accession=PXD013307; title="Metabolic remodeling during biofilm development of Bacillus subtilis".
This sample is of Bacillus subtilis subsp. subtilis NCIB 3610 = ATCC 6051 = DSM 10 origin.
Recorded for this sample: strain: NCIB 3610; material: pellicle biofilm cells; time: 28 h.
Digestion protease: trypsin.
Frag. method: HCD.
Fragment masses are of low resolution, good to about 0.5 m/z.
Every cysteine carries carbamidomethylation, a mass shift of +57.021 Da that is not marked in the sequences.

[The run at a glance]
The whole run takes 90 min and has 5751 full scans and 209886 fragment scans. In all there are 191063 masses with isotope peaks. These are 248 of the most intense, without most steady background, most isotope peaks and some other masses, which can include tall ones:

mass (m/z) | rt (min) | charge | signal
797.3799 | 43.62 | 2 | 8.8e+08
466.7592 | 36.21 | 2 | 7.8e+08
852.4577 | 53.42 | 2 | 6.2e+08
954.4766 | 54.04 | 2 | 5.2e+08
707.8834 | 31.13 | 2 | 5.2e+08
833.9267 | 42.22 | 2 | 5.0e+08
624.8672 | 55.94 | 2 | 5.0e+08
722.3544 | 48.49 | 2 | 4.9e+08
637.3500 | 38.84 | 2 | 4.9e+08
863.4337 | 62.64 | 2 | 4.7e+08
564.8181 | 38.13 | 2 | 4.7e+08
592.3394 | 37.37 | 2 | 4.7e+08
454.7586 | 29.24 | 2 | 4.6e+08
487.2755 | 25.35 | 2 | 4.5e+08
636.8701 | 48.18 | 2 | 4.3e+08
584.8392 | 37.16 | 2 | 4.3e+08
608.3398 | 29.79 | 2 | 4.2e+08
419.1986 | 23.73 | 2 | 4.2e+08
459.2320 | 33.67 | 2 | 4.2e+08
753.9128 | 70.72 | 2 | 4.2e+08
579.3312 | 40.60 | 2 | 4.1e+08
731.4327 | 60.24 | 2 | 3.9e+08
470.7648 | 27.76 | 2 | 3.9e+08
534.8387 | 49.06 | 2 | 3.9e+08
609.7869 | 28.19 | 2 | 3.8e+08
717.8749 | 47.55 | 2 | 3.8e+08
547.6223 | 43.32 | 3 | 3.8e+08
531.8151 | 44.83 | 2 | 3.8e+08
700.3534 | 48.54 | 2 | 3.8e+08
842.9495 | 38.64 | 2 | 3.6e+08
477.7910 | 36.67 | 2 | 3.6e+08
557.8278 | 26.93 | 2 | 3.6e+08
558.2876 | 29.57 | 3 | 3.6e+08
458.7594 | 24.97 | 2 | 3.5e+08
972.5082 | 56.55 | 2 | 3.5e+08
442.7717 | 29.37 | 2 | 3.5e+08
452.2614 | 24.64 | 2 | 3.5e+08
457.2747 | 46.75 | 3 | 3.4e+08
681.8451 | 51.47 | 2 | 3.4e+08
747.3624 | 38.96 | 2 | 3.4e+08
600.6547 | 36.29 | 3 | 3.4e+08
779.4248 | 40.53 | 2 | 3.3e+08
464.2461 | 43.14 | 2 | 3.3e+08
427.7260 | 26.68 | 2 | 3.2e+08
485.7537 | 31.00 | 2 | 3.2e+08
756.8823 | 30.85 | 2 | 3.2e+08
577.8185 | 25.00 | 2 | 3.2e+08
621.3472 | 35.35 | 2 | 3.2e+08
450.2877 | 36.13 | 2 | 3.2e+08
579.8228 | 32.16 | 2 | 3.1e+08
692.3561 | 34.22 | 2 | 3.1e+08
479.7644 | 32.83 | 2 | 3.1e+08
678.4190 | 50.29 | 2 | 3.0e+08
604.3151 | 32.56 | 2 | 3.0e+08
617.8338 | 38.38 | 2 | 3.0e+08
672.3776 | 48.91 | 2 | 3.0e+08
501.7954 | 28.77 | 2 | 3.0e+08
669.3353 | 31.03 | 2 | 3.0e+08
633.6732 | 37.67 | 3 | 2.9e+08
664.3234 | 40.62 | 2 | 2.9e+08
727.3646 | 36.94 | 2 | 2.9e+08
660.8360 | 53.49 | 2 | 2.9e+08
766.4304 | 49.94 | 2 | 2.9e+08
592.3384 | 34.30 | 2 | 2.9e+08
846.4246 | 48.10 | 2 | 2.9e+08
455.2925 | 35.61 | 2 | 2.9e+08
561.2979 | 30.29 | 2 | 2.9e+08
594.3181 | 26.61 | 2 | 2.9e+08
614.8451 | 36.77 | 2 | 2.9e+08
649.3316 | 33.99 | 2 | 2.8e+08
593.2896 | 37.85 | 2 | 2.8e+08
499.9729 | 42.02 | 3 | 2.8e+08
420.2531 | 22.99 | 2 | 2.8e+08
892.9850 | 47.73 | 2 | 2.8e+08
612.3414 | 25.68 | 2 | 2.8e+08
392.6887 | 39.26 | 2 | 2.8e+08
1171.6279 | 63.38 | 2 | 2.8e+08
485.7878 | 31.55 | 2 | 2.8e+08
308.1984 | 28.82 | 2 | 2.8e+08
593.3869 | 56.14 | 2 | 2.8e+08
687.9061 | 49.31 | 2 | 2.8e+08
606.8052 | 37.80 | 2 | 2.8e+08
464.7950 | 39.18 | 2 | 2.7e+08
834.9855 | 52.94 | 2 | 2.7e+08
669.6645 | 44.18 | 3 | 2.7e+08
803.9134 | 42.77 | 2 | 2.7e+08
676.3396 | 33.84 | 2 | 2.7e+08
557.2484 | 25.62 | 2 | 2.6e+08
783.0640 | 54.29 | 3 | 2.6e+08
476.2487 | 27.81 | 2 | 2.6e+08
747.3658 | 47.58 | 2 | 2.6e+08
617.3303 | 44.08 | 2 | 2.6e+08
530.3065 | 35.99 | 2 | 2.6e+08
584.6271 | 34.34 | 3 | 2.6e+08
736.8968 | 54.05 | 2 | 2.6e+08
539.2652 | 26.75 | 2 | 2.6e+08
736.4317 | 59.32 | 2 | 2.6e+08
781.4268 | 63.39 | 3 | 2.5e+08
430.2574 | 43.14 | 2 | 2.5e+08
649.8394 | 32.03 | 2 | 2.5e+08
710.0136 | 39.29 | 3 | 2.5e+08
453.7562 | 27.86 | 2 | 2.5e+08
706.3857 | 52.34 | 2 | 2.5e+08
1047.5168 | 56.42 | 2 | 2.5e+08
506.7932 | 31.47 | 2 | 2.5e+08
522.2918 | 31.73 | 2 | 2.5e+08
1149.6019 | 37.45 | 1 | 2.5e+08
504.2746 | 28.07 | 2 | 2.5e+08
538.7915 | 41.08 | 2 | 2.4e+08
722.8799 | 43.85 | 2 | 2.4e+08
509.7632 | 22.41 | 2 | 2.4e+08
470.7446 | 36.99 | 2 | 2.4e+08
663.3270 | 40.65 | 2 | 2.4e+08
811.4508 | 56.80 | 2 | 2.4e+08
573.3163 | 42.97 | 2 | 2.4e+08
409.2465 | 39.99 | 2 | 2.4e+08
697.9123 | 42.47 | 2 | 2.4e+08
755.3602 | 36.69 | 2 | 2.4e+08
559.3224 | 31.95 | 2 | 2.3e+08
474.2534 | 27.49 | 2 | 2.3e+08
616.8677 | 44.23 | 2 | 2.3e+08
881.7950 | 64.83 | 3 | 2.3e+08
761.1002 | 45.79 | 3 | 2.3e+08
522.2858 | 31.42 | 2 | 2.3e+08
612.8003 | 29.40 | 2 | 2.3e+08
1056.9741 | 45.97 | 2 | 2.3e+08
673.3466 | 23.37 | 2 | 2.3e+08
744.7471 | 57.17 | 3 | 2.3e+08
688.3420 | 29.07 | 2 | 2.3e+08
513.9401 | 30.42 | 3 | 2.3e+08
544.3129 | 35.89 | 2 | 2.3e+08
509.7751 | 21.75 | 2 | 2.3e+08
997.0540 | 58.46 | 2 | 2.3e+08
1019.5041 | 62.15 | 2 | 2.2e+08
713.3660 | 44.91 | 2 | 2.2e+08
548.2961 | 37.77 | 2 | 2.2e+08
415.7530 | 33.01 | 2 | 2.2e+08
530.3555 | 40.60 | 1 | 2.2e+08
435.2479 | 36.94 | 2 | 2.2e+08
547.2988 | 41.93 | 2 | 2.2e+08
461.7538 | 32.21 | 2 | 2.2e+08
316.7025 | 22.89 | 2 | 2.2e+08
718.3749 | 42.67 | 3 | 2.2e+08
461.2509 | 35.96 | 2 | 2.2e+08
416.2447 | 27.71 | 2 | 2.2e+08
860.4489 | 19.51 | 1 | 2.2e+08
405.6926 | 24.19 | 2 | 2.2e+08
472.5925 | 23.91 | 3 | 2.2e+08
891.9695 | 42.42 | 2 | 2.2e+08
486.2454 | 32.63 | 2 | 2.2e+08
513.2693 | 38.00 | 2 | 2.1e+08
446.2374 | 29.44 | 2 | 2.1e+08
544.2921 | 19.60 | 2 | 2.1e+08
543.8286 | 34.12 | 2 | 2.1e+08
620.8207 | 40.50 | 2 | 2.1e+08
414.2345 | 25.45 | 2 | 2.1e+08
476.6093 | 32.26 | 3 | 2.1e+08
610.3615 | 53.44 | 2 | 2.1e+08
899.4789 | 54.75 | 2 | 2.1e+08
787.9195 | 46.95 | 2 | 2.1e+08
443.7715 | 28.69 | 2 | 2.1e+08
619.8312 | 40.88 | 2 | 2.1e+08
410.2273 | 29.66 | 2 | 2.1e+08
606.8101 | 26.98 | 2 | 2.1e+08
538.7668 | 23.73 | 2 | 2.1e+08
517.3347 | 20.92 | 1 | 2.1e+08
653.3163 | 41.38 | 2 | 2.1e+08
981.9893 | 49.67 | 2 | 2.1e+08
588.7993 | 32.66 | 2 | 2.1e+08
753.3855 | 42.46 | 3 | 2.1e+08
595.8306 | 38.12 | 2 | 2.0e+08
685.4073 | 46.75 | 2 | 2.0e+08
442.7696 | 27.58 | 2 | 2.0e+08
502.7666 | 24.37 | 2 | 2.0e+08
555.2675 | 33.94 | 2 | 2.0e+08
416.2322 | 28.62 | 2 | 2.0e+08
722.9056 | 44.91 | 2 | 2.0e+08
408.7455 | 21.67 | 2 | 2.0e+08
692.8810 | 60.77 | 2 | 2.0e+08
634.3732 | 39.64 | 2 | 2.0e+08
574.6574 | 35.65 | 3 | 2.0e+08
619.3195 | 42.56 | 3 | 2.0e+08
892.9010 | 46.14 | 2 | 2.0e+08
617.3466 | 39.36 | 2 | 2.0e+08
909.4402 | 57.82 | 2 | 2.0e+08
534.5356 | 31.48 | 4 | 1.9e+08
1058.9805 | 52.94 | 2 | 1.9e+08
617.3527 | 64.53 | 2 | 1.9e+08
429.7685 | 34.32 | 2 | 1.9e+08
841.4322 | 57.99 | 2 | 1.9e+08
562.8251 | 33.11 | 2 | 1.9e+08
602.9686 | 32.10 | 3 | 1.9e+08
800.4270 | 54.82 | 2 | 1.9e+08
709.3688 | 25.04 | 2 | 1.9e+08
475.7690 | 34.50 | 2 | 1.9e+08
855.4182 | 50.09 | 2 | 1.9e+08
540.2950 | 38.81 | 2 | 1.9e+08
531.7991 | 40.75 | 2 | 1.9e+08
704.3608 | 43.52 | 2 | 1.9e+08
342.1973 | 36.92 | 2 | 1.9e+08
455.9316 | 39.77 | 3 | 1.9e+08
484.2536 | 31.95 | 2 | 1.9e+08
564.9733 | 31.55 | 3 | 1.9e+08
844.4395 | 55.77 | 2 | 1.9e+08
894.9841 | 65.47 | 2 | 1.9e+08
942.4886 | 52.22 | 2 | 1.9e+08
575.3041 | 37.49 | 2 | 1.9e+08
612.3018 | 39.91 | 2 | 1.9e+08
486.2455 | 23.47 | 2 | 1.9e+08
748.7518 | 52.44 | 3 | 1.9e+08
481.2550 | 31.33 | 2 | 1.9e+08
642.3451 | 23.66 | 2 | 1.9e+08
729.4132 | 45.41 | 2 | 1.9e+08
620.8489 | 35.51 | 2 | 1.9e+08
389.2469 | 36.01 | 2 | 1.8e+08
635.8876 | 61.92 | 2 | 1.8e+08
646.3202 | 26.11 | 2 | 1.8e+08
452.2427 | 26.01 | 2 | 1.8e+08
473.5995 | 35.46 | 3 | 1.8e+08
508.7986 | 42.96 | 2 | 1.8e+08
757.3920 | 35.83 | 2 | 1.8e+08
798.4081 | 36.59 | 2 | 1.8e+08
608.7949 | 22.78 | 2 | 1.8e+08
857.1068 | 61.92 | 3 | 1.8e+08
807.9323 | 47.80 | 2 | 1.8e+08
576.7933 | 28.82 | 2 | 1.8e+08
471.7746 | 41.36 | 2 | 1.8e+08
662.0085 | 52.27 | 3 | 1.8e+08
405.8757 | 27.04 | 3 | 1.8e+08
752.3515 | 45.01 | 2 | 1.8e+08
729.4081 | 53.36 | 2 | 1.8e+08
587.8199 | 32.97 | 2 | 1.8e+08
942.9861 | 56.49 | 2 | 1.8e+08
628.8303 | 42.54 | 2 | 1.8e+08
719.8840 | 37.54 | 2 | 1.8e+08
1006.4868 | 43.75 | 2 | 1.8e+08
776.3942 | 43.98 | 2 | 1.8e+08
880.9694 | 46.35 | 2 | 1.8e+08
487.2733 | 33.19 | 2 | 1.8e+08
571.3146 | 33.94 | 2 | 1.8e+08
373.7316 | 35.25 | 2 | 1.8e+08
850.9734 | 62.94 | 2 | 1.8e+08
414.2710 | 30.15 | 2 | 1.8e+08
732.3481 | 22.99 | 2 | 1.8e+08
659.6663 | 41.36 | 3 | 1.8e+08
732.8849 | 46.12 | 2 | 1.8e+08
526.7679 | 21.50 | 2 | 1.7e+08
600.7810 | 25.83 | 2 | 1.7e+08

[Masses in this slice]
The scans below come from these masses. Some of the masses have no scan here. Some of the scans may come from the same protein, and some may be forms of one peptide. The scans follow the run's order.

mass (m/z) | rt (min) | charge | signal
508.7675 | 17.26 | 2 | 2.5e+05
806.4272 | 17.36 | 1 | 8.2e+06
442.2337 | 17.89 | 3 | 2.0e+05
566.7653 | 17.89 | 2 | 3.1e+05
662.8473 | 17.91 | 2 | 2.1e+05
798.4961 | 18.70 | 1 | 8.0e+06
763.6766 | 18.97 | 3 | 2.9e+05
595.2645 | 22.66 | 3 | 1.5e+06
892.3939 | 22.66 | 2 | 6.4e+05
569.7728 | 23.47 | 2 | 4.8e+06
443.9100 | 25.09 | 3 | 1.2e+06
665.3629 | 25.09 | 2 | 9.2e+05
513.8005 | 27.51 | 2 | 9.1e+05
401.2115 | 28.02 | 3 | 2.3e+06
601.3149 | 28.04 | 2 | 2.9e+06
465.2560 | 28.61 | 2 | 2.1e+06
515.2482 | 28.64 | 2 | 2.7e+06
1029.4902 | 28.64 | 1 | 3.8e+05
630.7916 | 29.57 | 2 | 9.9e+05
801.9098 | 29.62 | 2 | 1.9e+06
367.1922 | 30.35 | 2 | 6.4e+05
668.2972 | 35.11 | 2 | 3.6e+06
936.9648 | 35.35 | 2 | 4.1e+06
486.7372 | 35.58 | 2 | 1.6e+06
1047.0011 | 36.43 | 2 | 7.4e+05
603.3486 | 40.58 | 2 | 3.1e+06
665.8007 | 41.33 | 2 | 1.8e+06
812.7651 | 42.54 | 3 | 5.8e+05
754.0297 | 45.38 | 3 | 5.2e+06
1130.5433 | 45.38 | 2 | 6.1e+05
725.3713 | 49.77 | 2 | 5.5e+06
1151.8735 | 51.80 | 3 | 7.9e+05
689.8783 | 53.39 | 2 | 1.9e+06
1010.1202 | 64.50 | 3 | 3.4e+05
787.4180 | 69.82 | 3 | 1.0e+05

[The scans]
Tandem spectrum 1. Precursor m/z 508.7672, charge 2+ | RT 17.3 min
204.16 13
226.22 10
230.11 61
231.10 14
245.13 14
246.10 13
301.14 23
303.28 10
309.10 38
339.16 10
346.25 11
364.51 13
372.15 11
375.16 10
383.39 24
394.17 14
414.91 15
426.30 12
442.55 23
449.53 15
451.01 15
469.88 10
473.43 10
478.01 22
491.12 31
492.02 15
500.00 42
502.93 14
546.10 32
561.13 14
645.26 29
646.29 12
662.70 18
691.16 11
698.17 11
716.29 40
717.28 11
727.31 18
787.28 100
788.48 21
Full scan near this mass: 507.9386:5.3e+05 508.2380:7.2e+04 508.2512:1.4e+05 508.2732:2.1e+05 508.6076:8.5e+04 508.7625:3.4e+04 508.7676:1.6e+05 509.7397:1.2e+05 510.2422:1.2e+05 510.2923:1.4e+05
Assignments:
230.11	b2
301.14	b3
372.15	b4
394.17	y7²⁺
500.00	parent-H2O²⁺
546.10	y4
645.26	y5
646.29	y5 isotope
716.29	y6
717.28	y6 isotope
787.28	y7
788.48	y7 isotope
Rank 1: TQAAVYAHR
Reliability: secure, 99%
Protein: Transcriptional regulatory protein LiaR (liaR, O32197)

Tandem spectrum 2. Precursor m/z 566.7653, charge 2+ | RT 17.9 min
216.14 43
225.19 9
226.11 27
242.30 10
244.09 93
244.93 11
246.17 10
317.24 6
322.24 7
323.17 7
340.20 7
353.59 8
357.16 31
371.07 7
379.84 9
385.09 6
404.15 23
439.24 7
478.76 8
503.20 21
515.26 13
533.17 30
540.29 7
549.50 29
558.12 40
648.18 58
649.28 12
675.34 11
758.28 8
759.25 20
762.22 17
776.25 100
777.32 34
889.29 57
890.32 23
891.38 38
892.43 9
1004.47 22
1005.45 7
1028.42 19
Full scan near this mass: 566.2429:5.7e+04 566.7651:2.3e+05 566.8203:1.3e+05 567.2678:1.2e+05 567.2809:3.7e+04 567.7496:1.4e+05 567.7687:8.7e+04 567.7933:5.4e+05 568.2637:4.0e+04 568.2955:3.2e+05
Assignments:
216.14	a2
226.11	b2-H2O
244.09	b2
317.24	y3
340.20	b3-NH3
357.16	b3
379.84	y7-H2O²⁺
404.15	y4
515.26	y5-H2O
533.17	y5
558.12	parent-H2O²⁺
648.18	y6
649.28	y6 isotope
758.28	y7-H2O
759.25	y7-NH3
776.25	y7
777.32	y7 isotope
889.29	y8
890.32	y8 isotope
Rank 1: NEIQDESAAR
Reliability: secure, 99%
Protein: Small, acid-soluble spore protein Tlp (tlp, Q45060)

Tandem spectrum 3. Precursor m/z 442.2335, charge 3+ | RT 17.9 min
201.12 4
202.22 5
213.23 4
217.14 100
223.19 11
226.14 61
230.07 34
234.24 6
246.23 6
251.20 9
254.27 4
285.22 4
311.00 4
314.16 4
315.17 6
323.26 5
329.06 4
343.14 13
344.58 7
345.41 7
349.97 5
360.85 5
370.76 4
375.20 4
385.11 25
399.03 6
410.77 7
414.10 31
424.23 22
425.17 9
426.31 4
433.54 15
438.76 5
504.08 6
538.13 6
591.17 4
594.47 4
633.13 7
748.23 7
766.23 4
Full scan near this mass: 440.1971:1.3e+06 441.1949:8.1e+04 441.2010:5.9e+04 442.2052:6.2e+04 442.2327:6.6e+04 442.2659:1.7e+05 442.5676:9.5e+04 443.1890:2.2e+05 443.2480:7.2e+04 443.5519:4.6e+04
Assignments:
223.19	a2
246.23	y2
251.20	b2
349.97	b3
438.76	y7²⁺
504.08	y4
633.13	y5
748.23	y6
Rank 1: HIVVKDEEEAR
Reliability: probable, 90%
Protein: Putative peptidyl-prolyl cis-trans isomerase YacD (yacD, P37566)

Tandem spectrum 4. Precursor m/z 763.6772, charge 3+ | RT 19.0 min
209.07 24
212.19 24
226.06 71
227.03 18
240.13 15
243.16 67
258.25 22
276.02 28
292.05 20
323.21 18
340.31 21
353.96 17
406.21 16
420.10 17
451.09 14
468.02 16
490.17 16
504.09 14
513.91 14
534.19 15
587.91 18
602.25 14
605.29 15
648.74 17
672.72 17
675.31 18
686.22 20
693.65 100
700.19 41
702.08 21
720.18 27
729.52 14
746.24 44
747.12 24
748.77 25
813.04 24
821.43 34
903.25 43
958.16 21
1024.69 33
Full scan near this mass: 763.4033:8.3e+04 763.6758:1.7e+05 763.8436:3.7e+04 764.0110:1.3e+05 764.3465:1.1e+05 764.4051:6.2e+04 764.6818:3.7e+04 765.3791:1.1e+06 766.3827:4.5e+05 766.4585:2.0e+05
Assignments:
226.06	b2-NH3
243.16	b2
276.02	y2
587.91	y10²⁺
693.65	y12²⁺
821.43	y14²⁺
903.25	y15²⁺
958.16	b16²⁺ or y16-H2O²⁺
Rank 1: NQNQYQQPNPDDRSDNVEK
Reliability: probable, 90%
Protein: Small, acid-soluble spore protein Tlp (tlp, Q45060)

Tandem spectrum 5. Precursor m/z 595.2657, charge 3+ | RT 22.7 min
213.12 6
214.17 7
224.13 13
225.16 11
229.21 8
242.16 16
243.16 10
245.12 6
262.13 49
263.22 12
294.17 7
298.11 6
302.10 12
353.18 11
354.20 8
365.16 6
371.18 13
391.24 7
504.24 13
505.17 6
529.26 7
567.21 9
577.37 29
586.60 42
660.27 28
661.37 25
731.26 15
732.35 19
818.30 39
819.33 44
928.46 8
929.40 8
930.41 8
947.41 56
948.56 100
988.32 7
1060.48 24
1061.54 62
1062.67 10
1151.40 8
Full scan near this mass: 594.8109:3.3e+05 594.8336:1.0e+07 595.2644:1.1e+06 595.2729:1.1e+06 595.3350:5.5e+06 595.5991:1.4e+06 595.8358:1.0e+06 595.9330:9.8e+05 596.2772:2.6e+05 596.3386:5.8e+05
Assignments:
371.18	a4
567.21	y9-H2O²⁺
819.33	b14²⁺
988.32	y8
1151.40	y9
Rank 1: AVNNSFYEDEHTTEK
Reliability: uncertain, 60%
Alternatives: something unlisted [uncertain, 40%]
Protein: Putative peptidyl-prolyl cis-trans isomerase YacD (yacD, P37566), if the peptide is right

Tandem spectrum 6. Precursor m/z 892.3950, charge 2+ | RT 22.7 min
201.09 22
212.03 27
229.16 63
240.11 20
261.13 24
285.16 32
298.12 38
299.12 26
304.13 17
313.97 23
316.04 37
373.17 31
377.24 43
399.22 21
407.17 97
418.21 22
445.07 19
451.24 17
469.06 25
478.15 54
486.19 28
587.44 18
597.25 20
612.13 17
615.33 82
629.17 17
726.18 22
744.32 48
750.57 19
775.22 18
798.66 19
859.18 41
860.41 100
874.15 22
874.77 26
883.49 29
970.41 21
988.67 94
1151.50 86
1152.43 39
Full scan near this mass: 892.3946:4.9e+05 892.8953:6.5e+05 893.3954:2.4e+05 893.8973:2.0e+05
Assignments:
285.16	b3
377.24	y3
399.22	b4
469.06	b5-NH3
478.15	y4
486.19	b5
597.25	y5-H2O
615.33	y5
744.32	y6
750.57	y12²⁺
883.49	parent-H2O²⁺
970.41	y8-H2O
1151.50	y9
1152.43	y9 isotope
Rank 1: AVNNSFYEDEHTTEK
Reliability: secure, 99%
Protein: Putative peptidyl-prolyl cis-trans isomerase YacD (yacD, P37566)

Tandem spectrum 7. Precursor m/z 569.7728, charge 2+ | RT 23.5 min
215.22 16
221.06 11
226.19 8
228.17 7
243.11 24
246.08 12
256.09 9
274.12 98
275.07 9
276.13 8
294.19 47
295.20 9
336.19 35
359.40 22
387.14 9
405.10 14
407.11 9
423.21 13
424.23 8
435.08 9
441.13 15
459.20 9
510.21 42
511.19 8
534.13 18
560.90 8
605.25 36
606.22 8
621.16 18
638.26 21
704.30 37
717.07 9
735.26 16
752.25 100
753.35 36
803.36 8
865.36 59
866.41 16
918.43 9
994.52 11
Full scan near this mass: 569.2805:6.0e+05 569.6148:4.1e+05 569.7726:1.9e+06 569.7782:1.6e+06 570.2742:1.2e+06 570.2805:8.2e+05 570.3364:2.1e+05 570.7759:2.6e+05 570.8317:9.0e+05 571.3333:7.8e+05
Assignments:
246.08	a3
256.09	b3-H2O
274.12	b3
294.19	y2
387.14	b4
405.10	y3-H2O
423.21	y3
510.21	y4
511.19	y4 isotope
560.90	parent-H2O²⁺
638.26	y5
735.26	y6-NH3
752.25	y6
753.35	y6 isotope
865.36	y7
866.41	y7 isotope
994.52	y8
Rank 1: SGEINQSEFK
Reliability: secure, 99%
Protein: UPF0053 protein YhdP (yhdP, O07585)

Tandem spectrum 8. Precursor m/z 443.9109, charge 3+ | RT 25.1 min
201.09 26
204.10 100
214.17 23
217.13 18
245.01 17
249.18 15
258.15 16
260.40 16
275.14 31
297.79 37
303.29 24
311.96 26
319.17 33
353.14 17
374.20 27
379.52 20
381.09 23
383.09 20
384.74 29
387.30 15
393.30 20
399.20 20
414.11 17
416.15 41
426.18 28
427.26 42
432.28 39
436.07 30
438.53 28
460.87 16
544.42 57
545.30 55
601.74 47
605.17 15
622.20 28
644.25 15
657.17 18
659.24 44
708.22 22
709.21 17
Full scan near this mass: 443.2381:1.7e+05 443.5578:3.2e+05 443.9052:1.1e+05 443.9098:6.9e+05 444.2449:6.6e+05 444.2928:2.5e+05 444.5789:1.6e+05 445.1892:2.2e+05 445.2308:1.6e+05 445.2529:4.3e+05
Assignments:
204.10	y2
214.17	a2
311.96	b6²⁺
319.17	y3
393.30	b7²⁺
432.28	y4
601.74	y11²⁺
Rank 1: KIGEGHYILDGK
Reliability: secure, 99%
Protein: UPF0053 protein YhdP (yhdP, O07585)

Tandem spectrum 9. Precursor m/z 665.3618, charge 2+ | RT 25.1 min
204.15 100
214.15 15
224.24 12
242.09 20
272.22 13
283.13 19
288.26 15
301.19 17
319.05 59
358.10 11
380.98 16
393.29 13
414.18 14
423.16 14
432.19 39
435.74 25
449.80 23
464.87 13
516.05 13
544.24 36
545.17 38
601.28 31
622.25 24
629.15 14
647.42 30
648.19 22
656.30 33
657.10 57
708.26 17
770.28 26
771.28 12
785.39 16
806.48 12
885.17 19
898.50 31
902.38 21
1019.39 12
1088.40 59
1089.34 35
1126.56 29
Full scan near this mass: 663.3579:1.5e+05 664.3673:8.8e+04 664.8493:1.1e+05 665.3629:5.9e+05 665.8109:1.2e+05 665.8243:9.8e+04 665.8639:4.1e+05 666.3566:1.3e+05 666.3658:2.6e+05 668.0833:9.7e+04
Same neutral mass as scan 8, at another charge and at about the same time. The peaks in common include that scan's b7²⁺, y2, y3, y4 and y11²⁺.
Assignments:
204.15	y2
214.15	a2
224.24	b2-H2O
242.09	b2
301.19	y3-H2O
319.05	y3
393.29	b7²⁺
414.18	y4-H2O or y7-H2O²⁺
423.16	y7²⁺
432.19	y4
449.80	b8²⁺
545.17	y5
601.28	y11²⁺
622.25	b6
656.30	parent-H2O²⁺
657.10	parent-NH3²⁺
708.26	y6
785.39	b7
898.50	b8
902.38	y8
1088.40	y10
1089.34	y10 isotope
1126.56	b10
Rank 1: KIGEGHYILDGK
Reliability: secure, 99%
Protein: UPF0053 protein YhdP (yhdP, O07585)

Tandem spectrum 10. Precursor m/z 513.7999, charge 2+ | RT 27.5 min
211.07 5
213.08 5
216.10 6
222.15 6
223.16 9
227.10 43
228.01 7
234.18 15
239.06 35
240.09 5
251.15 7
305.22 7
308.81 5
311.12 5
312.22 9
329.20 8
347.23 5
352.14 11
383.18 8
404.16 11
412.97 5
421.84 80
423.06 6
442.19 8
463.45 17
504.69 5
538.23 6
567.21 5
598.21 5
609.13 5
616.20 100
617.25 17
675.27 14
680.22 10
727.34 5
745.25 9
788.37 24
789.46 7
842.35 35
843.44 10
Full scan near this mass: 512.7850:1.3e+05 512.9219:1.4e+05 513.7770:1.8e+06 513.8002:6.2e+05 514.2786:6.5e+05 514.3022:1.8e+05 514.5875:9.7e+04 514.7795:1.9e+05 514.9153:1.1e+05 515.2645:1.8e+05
Assignments:
211.07	a2
216.10	y2-H2O
227.10	b4²⁺
234.18	y2
239.06	b2
347.23	y3
352.14	b3
442.19	y4-H2O
463.45	y8²⁺
504.69	parent-H2O²⁺
567.21	b5
675.27	y6
680.22	b6
788.37	y7
789.46	y7 isotope
Rank 1: THITNILSK
Reliability: secure, 99%
Protein: Transcriptional regulatory protein LiaR (liaR, O32197)

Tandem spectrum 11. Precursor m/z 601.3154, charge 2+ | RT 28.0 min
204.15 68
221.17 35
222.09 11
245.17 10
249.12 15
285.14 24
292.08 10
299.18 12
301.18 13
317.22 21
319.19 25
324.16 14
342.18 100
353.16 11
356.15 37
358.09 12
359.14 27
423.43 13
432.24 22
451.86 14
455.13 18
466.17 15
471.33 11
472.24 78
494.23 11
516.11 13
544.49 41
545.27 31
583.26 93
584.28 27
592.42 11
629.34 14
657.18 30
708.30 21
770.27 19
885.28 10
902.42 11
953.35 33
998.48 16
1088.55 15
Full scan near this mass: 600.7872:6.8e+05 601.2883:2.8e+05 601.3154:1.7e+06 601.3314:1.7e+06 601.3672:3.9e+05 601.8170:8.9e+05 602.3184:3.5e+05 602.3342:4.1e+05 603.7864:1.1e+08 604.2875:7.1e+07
Compared with scan 9, the neutral mass is about 128.09 Da lighter. Recurring here: scan 9's y2, y3, y4, y6, y7²⁺, y8 and y10. Moved by the same mass: that scan's b6 to 494.23 (b5 here), b7 to 657.18 (b6 here), b8 to 770.27 (b7 here), b10 to 998.48 (b9 here).
Assignments:
204.15	y2
301.18	y3-H2O
319.19	y3
423.43	y7²⁺
432.24	y4
451.86	y8²⁺
494.23	b5
592.42	parent-H2O²⁺
629.34	a6
657.18	b6
708.30	y6
770.27	b7
902.42	y8
998.48	b9
1088.55	y10
Rank 1: IGEGHYILDGK
Reliability: secure, 99%
Protein: UPF0053 protein YhdP (yhdP, O07585)

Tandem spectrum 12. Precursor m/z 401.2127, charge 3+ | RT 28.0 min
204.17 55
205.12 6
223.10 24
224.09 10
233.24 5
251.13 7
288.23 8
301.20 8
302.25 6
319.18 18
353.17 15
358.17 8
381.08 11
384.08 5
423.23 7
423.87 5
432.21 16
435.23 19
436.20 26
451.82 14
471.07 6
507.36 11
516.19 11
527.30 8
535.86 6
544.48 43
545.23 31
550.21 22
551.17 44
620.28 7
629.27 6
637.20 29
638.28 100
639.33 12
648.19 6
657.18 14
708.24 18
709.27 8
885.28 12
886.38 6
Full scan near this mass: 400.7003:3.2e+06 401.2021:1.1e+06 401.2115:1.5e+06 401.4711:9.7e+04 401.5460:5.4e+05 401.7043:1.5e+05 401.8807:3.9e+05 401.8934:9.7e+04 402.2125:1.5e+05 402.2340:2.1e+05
Same neutral mass as scan 11, at another charge and at about the same time. Recurring here: scan 11's b6, y2, y3, y4, y6, y7²⁺ and y8²⁺.
Assignments:
204.17	y2
301.20	y3-H2O
319.18	y3
423.23	y7²⁺
432.21	y4
451.82	y8²⁺
507.36	y9-H2O²⁺
516.19	y9²⁺
527.30	y5-H2O
535.86	y10-H2O²⁺
544.48	y10²⁺
545.23	y5
657.18	b6
708.24	y6
709.27	y6 isotope
Rank 1: IGEGHYILDGK
Reliability: secure, 99%
Protein: UPF0053 protein YhdP (yhdP, O07585)

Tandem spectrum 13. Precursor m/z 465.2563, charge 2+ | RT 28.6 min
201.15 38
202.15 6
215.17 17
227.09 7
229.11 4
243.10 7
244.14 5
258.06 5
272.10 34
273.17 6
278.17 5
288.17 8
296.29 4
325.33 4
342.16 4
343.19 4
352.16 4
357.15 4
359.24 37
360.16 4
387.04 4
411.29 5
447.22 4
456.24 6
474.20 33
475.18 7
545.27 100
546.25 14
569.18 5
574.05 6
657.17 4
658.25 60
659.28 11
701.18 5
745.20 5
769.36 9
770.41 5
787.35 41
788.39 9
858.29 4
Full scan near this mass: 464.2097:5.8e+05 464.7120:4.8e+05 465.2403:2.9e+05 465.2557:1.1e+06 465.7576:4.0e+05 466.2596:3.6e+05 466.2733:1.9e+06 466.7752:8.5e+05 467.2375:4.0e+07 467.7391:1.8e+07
Assignments:
272.10	b3
288.17	y2
342.16	y3-NH3
357.15	a4
359.24	y3
360.16	y3 isotope
474.20	y4
475.18	y4 isotope
545.27	y5
546.25	y5 isotope
658.25	y6
659.28	y6 isotope
769.36	y7-H2O
787.35	y7
788.39	y7 isotope
Rank 1: AAEIADAIR
Reliability: secure, 99%
Protein: Transcriptional regulatory protein LiaR (liaR, O32197)

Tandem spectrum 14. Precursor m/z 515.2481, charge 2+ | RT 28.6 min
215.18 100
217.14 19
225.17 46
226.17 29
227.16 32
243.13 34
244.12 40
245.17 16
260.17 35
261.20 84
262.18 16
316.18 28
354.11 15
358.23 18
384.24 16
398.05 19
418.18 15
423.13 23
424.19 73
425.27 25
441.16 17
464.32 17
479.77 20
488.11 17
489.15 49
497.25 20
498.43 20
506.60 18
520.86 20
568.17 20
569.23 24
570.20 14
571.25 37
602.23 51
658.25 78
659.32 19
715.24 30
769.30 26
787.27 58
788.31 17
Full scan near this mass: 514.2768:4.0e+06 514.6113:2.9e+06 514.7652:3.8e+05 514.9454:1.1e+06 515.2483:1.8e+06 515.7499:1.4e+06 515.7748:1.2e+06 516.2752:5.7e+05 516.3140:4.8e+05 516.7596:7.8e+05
Assignments:
215.18	a2
225.17	b2-H2O
243.13	b2
244.12	y2-NH3
261.20	y2
354.11	b3-H2O
424.19	y3
425.27	y3 isotope
441.16	b4-H2O
571.25	y4
658.25	y5
659.32	y5 isotope
769.30	b6
787.27	y6
788.31	y6 isotope
Rank 1: ELESFYNK
Reliability: secure, 99%
Protein: Putative peptidyl-prolyl cis-trans isomerase YacD (yacD, P37566)

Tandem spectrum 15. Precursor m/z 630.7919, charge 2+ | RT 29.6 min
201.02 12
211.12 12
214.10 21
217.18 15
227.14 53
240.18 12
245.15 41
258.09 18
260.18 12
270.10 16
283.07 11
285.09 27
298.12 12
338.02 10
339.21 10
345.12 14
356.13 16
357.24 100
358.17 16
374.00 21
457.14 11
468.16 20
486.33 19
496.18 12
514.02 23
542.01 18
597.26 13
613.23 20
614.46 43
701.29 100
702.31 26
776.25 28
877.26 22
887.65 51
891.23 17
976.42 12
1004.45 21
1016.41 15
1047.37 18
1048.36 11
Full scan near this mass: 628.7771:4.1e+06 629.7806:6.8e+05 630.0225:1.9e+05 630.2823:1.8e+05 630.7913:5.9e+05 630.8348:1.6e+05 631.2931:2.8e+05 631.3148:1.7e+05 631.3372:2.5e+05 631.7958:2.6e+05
Assignments:
217.18	a2
227.14	b2-H2O
245.15	b2
260.18	y2
339.21	y3-H2O
356.13	b3-H2O
357.24	y3
358.17	y3 isotope
374.00	b3
486.33	y4
614.46	y5
701.29	y6
702.31	y6 isotope
887.65	y7
1016.41	y8
Rank 1: EDEWSQEPIK
Reliability: secure, 99%
Protein: Putative peptidyl-prolyl cis-trans isomerase YacD (yacD, P37566)

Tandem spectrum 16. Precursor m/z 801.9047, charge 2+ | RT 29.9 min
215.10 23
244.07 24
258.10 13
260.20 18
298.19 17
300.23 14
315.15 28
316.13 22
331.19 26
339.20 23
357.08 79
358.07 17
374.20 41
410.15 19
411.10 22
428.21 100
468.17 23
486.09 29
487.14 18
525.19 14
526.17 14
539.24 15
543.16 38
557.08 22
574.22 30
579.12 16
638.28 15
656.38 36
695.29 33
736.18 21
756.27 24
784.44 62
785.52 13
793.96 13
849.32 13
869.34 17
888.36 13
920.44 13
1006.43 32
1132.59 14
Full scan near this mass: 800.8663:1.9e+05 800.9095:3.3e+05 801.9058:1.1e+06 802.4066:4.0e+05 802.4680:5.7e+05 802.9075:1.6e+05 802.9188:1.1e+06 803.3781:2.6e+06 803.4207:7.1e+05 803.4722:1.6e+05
Against scan 15, this peptide measures about 342.23 Da heavier. Recurring here: scan 15's y2, y3 and y4.
Assignments:
215.10	b2
260.20	y2
315.15	a3
339.20	y3-H2O
357.08	y3
358.07	y3 isotope
468.17	y4-H2O
486.09	y4
695.29	y11²⁺
869.34	y7-H2O
Rank 1: TLKEDEWSQEPIK
Reliability: probable, 90%
Protein: Putative peptidyl-prolyl cis-trans isomerase YacD (yacD, P37566)

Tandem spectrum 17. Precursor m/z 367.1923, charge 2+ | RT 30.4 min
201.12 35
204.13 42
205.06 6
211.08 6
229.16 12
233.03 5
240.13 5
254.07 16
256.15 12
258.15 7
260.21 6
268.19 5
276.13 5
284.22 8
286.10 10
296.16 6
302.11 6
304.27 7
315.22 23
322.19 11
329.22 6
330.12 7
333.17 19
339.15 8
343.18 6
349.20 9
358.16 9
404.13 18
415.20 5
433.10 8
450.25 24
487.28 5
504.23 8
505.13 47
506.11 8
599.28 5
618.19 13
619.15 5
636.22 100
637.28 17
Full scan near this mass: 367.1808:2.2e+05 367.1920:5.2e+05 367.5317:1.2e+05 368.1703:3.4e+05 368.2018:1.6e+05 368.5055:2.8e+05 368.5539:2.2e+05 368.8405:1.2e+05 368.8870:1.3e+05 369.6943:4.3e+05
Assignments: none
Rank 1: none found

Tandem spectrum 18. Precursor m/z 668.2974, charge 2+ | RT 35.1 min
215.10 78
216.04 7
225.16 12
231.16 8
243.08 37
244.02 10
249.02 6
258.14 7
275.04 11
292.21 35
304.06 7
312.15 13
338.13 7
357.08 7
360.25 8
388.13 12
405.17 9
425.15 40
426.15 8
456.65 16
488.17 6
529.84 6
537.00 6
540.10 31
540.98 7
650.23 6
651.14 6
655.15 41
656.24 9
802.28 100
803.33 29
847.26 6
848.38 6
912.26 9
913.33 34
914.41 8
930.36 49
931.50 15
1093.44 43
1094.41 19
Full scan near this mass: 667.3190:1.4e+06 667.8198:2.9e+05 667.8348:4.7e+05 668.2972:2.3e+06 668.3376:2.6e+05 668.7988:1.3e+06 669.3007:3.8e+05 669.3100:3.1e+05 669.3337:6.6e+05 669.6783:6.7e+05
Assignments:
215.10	a2
225.16	b2-H2O
243.08	b2
338.13	y2
388.13	b3-H2O
425.15	y3
426.15	y3 isotope
456.65	y7-H2O²⁺
540.10	y4
540.98	y4 isotope
655.15	y5
656.24	y5 isotope
802.28	y6
803.33	y6 isotope
912.26	y7-H2O
913.33	y7-NH3
914.41	y7-NH3 isotope
930.36	y7
931.50	y7 isotope
1093.44	y8
1094.41	y8 isotope
Rank 1: ELYQFDDSYR
Reliability: secure, 99%
Protein: Putative peptidyl-prolyl cis-trans isomerase YacD (yacD, P37566)

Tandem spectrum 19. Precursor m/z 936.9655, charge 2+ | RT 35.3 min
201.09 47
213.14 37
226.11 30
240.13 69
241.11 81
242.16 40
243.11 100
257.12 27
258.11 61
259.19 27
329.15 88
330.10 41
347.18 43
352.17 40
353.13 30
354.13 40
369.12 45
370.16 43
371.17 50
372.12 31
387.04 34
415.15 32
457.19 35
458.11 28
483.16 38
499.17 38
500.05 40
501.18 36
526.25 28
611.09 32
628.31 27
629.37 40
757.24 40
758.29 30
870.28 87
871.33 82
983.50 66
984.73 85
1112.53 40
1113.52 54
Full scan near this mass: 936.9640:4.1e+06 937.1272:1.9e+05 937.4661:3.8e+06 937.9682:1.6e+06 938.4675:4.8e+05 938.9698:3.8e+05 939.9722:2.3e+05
Assignments:
347.18	y3
352.17	b3-H2O
499.17	b4
628.31	b5
757.24	b6
870.28	b7
983.50	b8
1112.53	b9
Rank 1: KLQEEELLETANQQEA
Reliability: secure, 99%
Protein: UPF0053 protein YhdP (yhdP, O07585)

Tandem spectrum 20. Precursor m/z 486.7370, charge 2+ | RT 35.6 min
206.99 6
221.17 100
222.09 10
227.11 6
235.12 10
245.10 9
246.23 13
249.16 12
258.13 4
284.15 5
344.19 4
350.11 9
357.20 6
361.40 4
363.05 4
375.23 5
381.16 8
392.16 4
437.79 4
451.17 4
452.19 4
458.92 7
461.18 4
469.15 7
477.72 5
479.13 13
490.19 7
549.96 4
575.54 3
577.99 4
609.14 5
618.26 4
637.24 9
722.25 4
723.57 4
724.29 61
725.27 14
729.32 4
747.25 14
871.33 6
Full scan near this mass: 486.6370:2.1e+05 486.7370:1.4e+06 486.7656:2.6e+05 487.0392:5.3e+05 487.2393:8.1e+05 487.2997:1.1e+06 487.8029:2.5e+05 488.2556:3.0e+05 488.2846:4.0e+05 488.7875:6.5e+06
Assignments:
221.17	a2
246.23	y2
249.16	b2
357.20	y3-H2O
375.23	y3
477.72	parent-H2O²⁺
490.19	y4
637.24	y5
724.29	y6
725.27	y6 isotope
871.33	y7
Rank 1: TFSFDEVK
Reliability: secure, 99%
Protein: Putative peptidyl-prolyl cis-trans isomerase YacD (yacD, P37566)

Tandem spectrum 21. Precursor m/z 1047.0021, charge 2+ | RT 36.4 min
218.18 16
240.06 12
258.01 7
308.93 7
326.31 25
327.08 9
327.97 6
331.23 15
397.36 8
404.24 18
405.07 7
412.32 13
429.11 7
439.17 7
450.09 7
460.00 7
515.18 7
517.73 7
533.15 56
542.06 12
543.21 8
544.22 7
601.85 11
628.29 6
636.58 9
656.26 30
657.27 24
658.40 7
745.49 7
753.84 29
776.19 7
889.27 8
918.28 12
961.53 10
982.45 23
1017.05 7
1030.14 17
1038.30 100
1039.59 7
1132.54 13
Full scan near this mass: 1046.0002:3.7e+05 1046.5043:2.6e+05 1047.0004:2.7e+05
Assignments:
240.06	b2-H2O
258.01	b2
404.24	y4
515.18	y5-H2O
533.15	y5
753.84	y13²⁺
961.53	b8
982.45	y17²⁺
1038.30	parent-H2O²⁺
1132.54	y10
Rank 1: EQSIEAFRNEIQDESAAR
Reliability: secure, 99%
Protein: Small, acid-soluble spore protein Tlp (tlp, Q45060)

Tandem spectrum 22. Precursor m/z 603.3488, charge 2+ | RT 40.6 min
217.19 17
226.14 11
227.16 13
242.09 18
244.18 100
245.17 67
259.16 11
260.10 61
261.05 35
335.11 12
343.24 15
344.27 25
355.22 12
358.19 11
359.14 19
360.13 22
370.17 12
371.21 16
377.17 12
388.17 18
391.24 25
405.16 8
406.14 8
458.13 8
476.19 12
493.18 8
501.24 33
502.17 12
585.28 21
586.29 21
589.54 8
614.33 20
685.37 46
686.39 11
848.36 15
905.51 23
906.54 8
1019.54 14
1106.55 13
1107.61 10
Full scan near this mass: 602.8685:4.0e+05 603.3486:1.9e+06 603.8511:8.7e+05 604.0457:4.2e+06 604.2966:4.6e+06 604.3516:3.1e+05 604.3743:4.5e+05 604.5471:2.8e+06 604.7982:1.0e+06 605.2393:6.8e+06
Assignments:
242.09	y2-H2O
260.10	y2
343.24	y6²⁺
358.19	b4
370.17	y3-H2O
371.21	y3-NH3
388.17	y3
493.18	a5
501.24	y4
502.17	y4 isotope
614.33	y5
685.37	y6
686.39	y6 isotope
848.36	y7
905.51	y8
906.54	y8 isotope
1019.54	y9
1106.55	y10
1107.61	y10 isotope
Rank 1: VSNGYAIIQLK
Reliability: secure, 99%
Protein: Putative peptidyl-prolyl cis-trans isomerase YacD (yacD, P37566)

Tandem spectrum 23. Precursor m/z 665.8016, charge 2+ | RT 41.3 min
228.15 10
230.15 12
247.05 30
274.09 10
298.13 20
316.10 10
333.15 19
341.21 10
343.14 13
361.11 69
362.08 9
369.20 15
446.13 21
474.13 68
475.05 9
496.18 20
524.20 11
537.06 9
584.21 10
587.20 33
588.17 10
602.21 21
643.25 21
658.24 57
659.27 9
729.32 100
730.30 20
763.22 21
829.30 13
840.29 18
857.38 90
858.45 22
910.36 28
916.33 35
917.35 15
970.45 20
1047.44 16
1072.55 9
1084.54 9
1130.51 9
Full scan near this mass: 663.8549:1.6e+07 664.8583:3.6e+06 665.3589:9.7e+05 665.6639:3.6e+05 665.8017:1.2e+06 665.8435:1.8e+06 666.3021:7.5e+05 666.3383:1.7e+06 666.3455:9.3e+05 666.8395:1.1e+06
Assignments:
298.13	b3-H2O
316.10	b3
333.15	y3
474.13	a5
496.18	y4
643.25	y5
829.30	y6
916.33	y7
917.35	y7 isotope
1130.51	y9
Rank 1: EADVSWFYGEK
Reliability: probable, 90%
Protein: Putative peptidyl-prolyl cis-trans isomerase YacD (yacD, P37566)

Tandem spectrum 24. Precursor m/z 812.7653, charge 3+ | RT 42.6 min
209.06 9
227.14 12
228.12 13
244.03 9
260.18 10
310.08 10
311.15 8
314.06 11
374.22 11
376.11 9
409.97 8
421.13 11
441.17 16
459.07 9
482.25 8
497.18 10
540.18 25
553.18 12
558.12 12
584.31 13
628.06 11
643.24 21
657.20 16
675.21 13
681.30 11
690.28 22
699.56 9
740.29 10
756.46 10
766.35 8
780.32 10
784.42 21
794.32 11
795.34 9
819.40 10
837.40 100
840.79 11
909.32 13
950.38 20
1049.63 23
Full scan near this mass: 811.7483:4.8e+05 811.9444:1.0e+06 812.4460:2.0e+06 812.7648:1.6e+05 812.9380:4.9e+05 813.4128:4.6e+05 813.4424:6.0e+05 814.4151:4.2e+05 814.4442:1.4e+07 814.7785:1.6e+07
Assignments:
260.18	y2
374.22	y3
409.97	y11³⁺
421.13	b3
553.18	y15³⁺
584.31	b4
643.24	y6
681.30	b5
756.46	y7
780.32	b6
784.42	b13²⁺
840.79	b14²⁺
909.32	b7
Rank 1: YTRYPVEEGDKDNIIGVINIK
Reliability: secure, 99%
Protein: UPF0053 protein YhdP (yhdP, O07585)

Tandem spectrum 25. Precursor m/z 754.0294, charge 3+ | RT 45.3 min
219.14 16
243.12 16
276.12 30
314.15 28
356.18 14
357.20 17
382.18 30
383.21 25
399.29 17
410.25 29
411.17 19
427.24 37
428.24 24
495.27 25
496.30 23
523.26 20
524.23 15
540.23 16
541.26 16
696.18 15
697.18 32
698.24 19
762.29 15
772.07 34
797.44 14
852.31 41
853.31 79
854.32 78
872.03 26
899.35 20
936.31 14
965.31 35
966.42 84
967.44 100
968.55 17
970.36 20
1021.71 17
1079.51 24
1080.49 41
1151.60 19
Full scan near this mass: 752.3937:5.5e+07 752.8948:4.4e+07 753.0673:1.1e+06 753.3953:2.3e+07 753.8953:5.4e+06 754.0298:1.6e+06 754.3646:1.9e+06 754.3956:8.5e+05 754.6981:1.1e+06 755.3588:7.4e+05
Assignments:
219.14	b2
276.12	b3
762.29	y6
772.07	y13²⁺
872.03	y15²⁺
899.35	y7
936.31	y16²⁺
970.36	y8
1021.71	y18²⁺
Rank 1: AFGLETVSENELAHSEEELR
Reliability: probable, 90%
Protein: UPF0053 protein YhdP (yhdP, O07585)

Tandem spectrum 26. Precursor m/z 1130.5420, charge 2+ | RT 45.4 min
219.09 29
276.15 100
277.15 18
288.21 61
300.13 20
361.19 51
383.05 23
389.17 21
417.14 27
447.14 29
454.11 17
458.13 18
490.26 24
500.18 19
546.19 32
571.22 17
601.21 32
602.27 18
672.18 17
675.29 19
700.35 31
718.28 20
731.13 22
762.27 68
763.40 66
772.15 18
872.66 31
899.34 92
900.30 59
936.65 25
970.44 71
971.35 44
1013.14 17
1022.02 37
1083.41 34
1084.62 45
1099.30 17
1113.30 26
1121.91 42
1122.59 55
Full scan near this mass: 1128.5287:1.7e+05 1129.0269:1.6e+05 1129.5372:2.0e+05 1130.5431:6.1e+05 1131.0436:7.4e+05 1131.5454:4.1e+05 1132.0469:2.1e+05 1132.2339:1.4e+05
The same neutral mass as scan 25, at another charge and at about the same time. The peaks in common include that scan's b2, b3, y6, y7, y8, y13²⁺ and y16²⁺.
Assignments:
219.09	b2
276.15	b3
288.21	y2
361.19	a4
389.17	b4
417.14	y3
490.26	a5
500.18	b5-H2O
546.19	y4
601.21	b6-H2O
675.29	y5
700.35	b7-H2O
718.28	b7
762.27	y6
772.15	y13²⁺
899.34	y7
900.30	y7 isotope
936.65	y16²⁺
970.44	y8
971.35	y8 isotope
1083.41	y9
Rank 1: AFGLETVSENELAHSEEELR
Reliability: secure, 99%
Protein: UPF0053 protein YhdP (yhdP, O07585)

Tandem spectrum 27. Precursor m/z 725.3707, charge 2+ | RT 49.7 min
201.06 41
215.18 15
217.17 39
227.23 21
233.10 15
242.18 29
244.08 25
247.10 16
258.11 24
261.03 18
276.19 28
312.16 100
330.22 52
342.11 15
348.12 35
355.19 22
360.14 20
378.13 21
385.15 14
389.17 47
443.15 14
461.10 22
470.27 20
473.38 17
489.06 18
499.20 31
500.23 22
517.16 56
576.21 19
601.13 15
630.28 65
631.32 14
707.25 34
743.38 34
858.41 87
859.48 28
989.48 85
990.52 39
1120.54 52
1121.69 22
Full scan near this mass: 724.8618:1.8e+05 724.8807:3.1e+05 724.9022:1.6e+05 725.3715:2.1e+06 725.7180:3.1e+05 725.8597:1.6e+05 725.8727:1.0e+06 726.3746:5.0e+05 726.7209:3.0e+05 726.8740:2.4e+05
Assignments:
201.06	b2
258.11	y2-H2O
276.19	y2
312.16	b3-H2O
330.22	b3
389.17	y3
443.15	b4-H2O
461.10	b4
499.20	y4-H2O
517.16	y4
630.28	y5
631.32	y5 isotope
707.25	b6
743.38	y6
858.41	y7
859.48	y7 isotope
989.48	y8
990.52	y8 isotope
1120.54	y9
1121.69	y9 isotope
Rank 1: ISEMMDIIQIEK
Reliability: secure, 99%
Protein: UPF0053 protein YhdP (yhdP, O07585)

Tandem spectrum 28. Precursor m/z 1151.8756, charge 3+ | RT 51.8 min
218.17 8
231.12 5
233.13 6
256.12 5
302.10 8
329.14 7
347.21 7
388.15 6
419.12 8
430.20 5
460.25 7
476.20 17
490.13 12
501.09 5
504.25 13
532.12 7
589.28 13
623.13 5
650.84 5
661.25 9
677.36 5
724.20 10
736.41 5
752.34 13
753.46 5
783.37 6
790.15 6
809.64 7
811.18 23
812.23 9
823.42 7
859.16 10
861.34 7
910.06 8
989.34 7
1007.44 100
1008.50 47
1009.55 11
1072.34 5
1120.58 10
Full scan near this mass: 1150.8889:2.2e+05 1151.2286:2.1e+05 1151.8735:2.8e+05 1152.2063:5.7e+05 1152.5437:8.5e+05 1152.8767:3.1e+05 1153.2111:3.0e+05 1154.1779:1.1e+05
Assignments:
218.17	y2
329.14	y3-H2O
347.21	y3
460.25	b4
476.20	y4
504.25	y9²⁺
589.28	y5
623.13	b5
650.84	b12²⁺
724.20	b6
752.34	y6
753.46	y6 isotope
783.37	a7
811.18	b7
812.23	b7 isotope
823.42	y7
859.16	b16²⁺
1007.44	y9
1008.50	y9 isotope
1120.58	y10
Rank 1: STDRYTSPYGGDLGFVTEASDNIPSAYIEEAK
Reliability: secure, 99%
Protein: Putative peptidyl-prolyl cis-trans isomerase YacD (yacD, P37566)

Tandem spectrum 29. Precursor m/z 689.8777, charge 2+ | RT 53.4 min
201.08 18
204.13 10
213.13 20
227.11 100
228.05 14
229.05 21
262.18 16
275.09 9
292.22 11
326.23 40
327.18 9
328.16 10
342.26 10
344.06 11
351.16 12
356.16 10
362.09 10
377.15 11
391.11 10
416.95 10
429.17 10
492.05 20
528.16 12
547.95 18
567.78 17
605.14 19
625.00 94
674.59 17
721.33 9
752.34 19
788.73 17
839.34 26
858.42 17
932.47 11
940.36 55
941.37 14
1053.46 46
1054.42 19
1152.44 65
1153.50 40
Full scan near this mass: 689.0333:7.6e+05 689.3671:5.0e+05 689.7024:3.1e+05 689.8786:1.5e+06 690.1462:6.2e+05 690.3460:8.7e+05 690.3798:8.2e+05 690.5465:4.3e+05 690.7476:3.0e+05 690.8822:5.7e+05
Assignments:
227.11	b2
262.18	y2
326.23	b3
377.15	y3
492.05	y4
567.78	y10-H2O²⁺
605.14	y5
752.34	y6
839.34	y7
940.36	y8
941.37	y8 isotope
1053.46	y9
1054.42	y9 isotope
1152.44	y10
1153.50	y10 isotope
Rank 1: IIVLTSFIDDDK
Reliability: secure, 99%
Protein: Transcriptional regulatory protein LiaR (liaR, O32197)

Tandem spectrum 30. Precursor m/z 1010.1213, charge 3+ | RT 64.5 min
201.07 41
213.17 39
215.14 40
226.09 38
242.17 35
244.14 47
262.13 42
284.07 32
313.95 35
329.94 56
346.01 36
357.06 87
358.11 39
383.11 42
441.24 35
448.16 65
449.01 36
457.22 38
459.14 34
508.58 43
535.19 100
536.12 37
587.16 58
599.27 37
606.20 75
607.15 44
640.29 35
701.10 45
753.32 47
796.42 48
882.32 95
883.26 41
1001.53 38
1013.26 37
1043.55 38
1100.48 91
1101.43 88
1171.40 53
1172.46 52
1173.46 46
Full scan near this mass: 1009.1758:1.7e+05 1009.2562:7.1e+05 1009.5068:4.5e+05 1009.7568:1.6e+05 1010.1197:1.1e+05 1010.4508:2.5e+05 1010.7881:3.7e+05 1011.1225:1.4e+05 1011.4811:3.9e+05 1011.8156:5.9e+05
Assignments:
242.17	b2
262.13	y2
357.06	b3
448.16	y4
535.19	y5
536.12	y5 isotope
587.16	b5
606.20	y6
753.32	y7
882.32	y8
883.26	y8 isotope
1013.26	y9
1043.55	b9
1100.48	y10 or y20²⁺
1171.40	y11
Rank 1: LQDMVQNTIENIEEAEASMEFASGEDK
Reliability: secure, 99%
Protein: Small, acid-soluble spore protein Tlp (tlp, Q45060)

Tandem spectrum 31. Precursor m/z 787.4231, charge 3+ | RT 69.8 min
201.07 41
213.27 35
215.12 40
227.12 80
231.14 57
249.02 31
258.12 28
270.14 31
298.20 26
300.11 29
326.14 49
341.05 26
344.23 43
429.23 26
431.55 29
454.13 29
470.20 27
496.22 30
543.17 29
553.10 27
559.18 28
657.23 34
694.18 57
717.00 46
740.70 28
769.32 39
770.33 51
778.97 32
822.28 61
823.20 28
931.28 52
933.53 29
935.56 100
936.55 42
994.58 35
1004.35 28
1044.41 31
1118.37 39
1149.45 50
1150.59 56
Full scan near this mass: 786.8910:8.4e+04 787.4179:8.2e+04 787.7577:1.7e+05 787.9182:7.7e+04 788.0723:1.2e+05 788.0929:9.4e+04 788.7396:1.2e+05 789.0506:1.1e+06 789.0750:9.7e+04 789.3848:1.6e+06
Assignments: none
Rank 1: no peptide assigned

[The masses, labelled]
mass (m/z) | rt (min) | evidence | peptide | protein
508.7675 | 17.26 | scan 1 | TQAAVYAHR | liaR
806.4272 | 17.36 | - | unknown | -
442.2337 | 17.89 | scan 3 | HIVVKDEEEAR | yacD
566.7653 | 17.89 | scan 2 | NEIQDESAAR | tlp
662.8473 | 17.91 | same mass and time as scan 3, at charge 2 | HIVVKDEEEAR | yacD
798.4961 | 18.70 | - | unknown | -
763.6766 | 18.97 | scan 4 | NQNQYQQPNPDDRSDNVEK | tlp
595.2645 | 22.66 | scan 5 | AVNNSFYEDEHTTEK (uncertain) | yacD, if the peptide is right
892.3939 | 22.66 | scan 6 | AVNNSFYEDEHTTEK | yacD
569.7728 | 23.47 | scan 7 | SGEINQSEFK | yhdP
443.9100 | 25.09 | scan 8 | KIGEGHYILDGK | yhdP
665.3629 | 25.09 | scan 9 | KIGEGHYILDGK | yhdP
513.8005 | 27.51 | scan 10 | THITNILSK | liaR
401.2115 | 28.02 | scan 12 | IGEGHYILDGK | yhdP
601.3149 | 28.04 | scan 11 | IGEGHYILDGK | yhdP
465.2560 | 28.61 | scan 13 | AAEIADAIR | liaR
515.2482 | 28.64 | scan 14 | ELESFYNK | yacD
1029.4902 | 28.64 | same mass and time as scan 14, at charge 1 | ELESFYNK | yacD
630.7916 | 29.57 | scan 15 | EDEWSQEPIK | yacD
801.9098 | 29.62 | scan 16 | TLKEDEWSQEPIK | yacD
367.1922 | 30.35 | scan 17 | unknown | -
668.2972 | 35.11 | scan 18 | ELYQFDDSYR | yacD
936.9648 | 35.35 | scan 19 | KLQEEELLETANQQEA | yhdP
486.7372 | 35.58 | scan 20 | TFSFDEVK | yacD
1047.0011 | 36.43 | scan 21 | EQSIEAFRNEIQDESAAR | tlp
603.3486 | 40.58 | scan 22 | VSNGYAIIQLK | yacD
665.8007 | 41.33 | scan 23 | EADVSWFYGEK | yacD
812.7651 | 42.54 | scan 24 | YTRYPVEEGDKDNIIGVINIK | yhdP
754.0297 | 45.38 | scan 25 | AFGLETVSENELAHSEEELR | yhdP
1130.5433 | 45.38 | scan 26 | AFGLETVSENELAHSEEELR | yhdP
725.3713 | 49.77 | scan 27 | ISEMMDIIQIEK | yhdP
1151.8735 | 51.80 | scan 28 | STDRYTSPYGGDLGFVTEASDNIPSAYIEEAK | yacD
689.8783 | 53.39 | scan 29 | IIVLTSFIDDDK | liaR
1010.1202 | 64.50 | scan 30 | LQDMVQNTIENIEEAEASMEFASGEDK | tlp
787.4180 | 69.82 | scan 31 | unknown | -

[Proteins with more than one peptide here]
- Scans 1, 10, 13 and 29: 4 peptides of Transcriptional regulatory protein LiaR (liaR, O32197). These scans cover residues 78-89, 108-116, 183-191 and 198-206 of its 211 residues.
- Scans 2, 4, 21 and 30: 4 peptides of Small, acid-soluble spore protein Tlp (tlp, Q45060). These scans cover residues 4-49 and 60-77 of its 83 residues.
- Scans 3, 6, 14, 15, 16, 18, 20, 22, 23 and 28: 10 peptides of Putative peptidyl-prolyl cis-trans isomerase YacD (yacD, P37566). These scans cover residues 99-113, 139-146, 149-158, 161-171, 191-246, 253-260 and 284-294 of its 297 residues. Scan 5 may belong here too.
- Scans 7, 8, 9, 11, 12, 19, 24, 25, 26 and 27: 7 peptides of UPF0053 protein YhdP (yhdP, O07585). These scans cover residues 166-185, 194-203, 235-267, 355-366 and 429-444 of its 444 residues.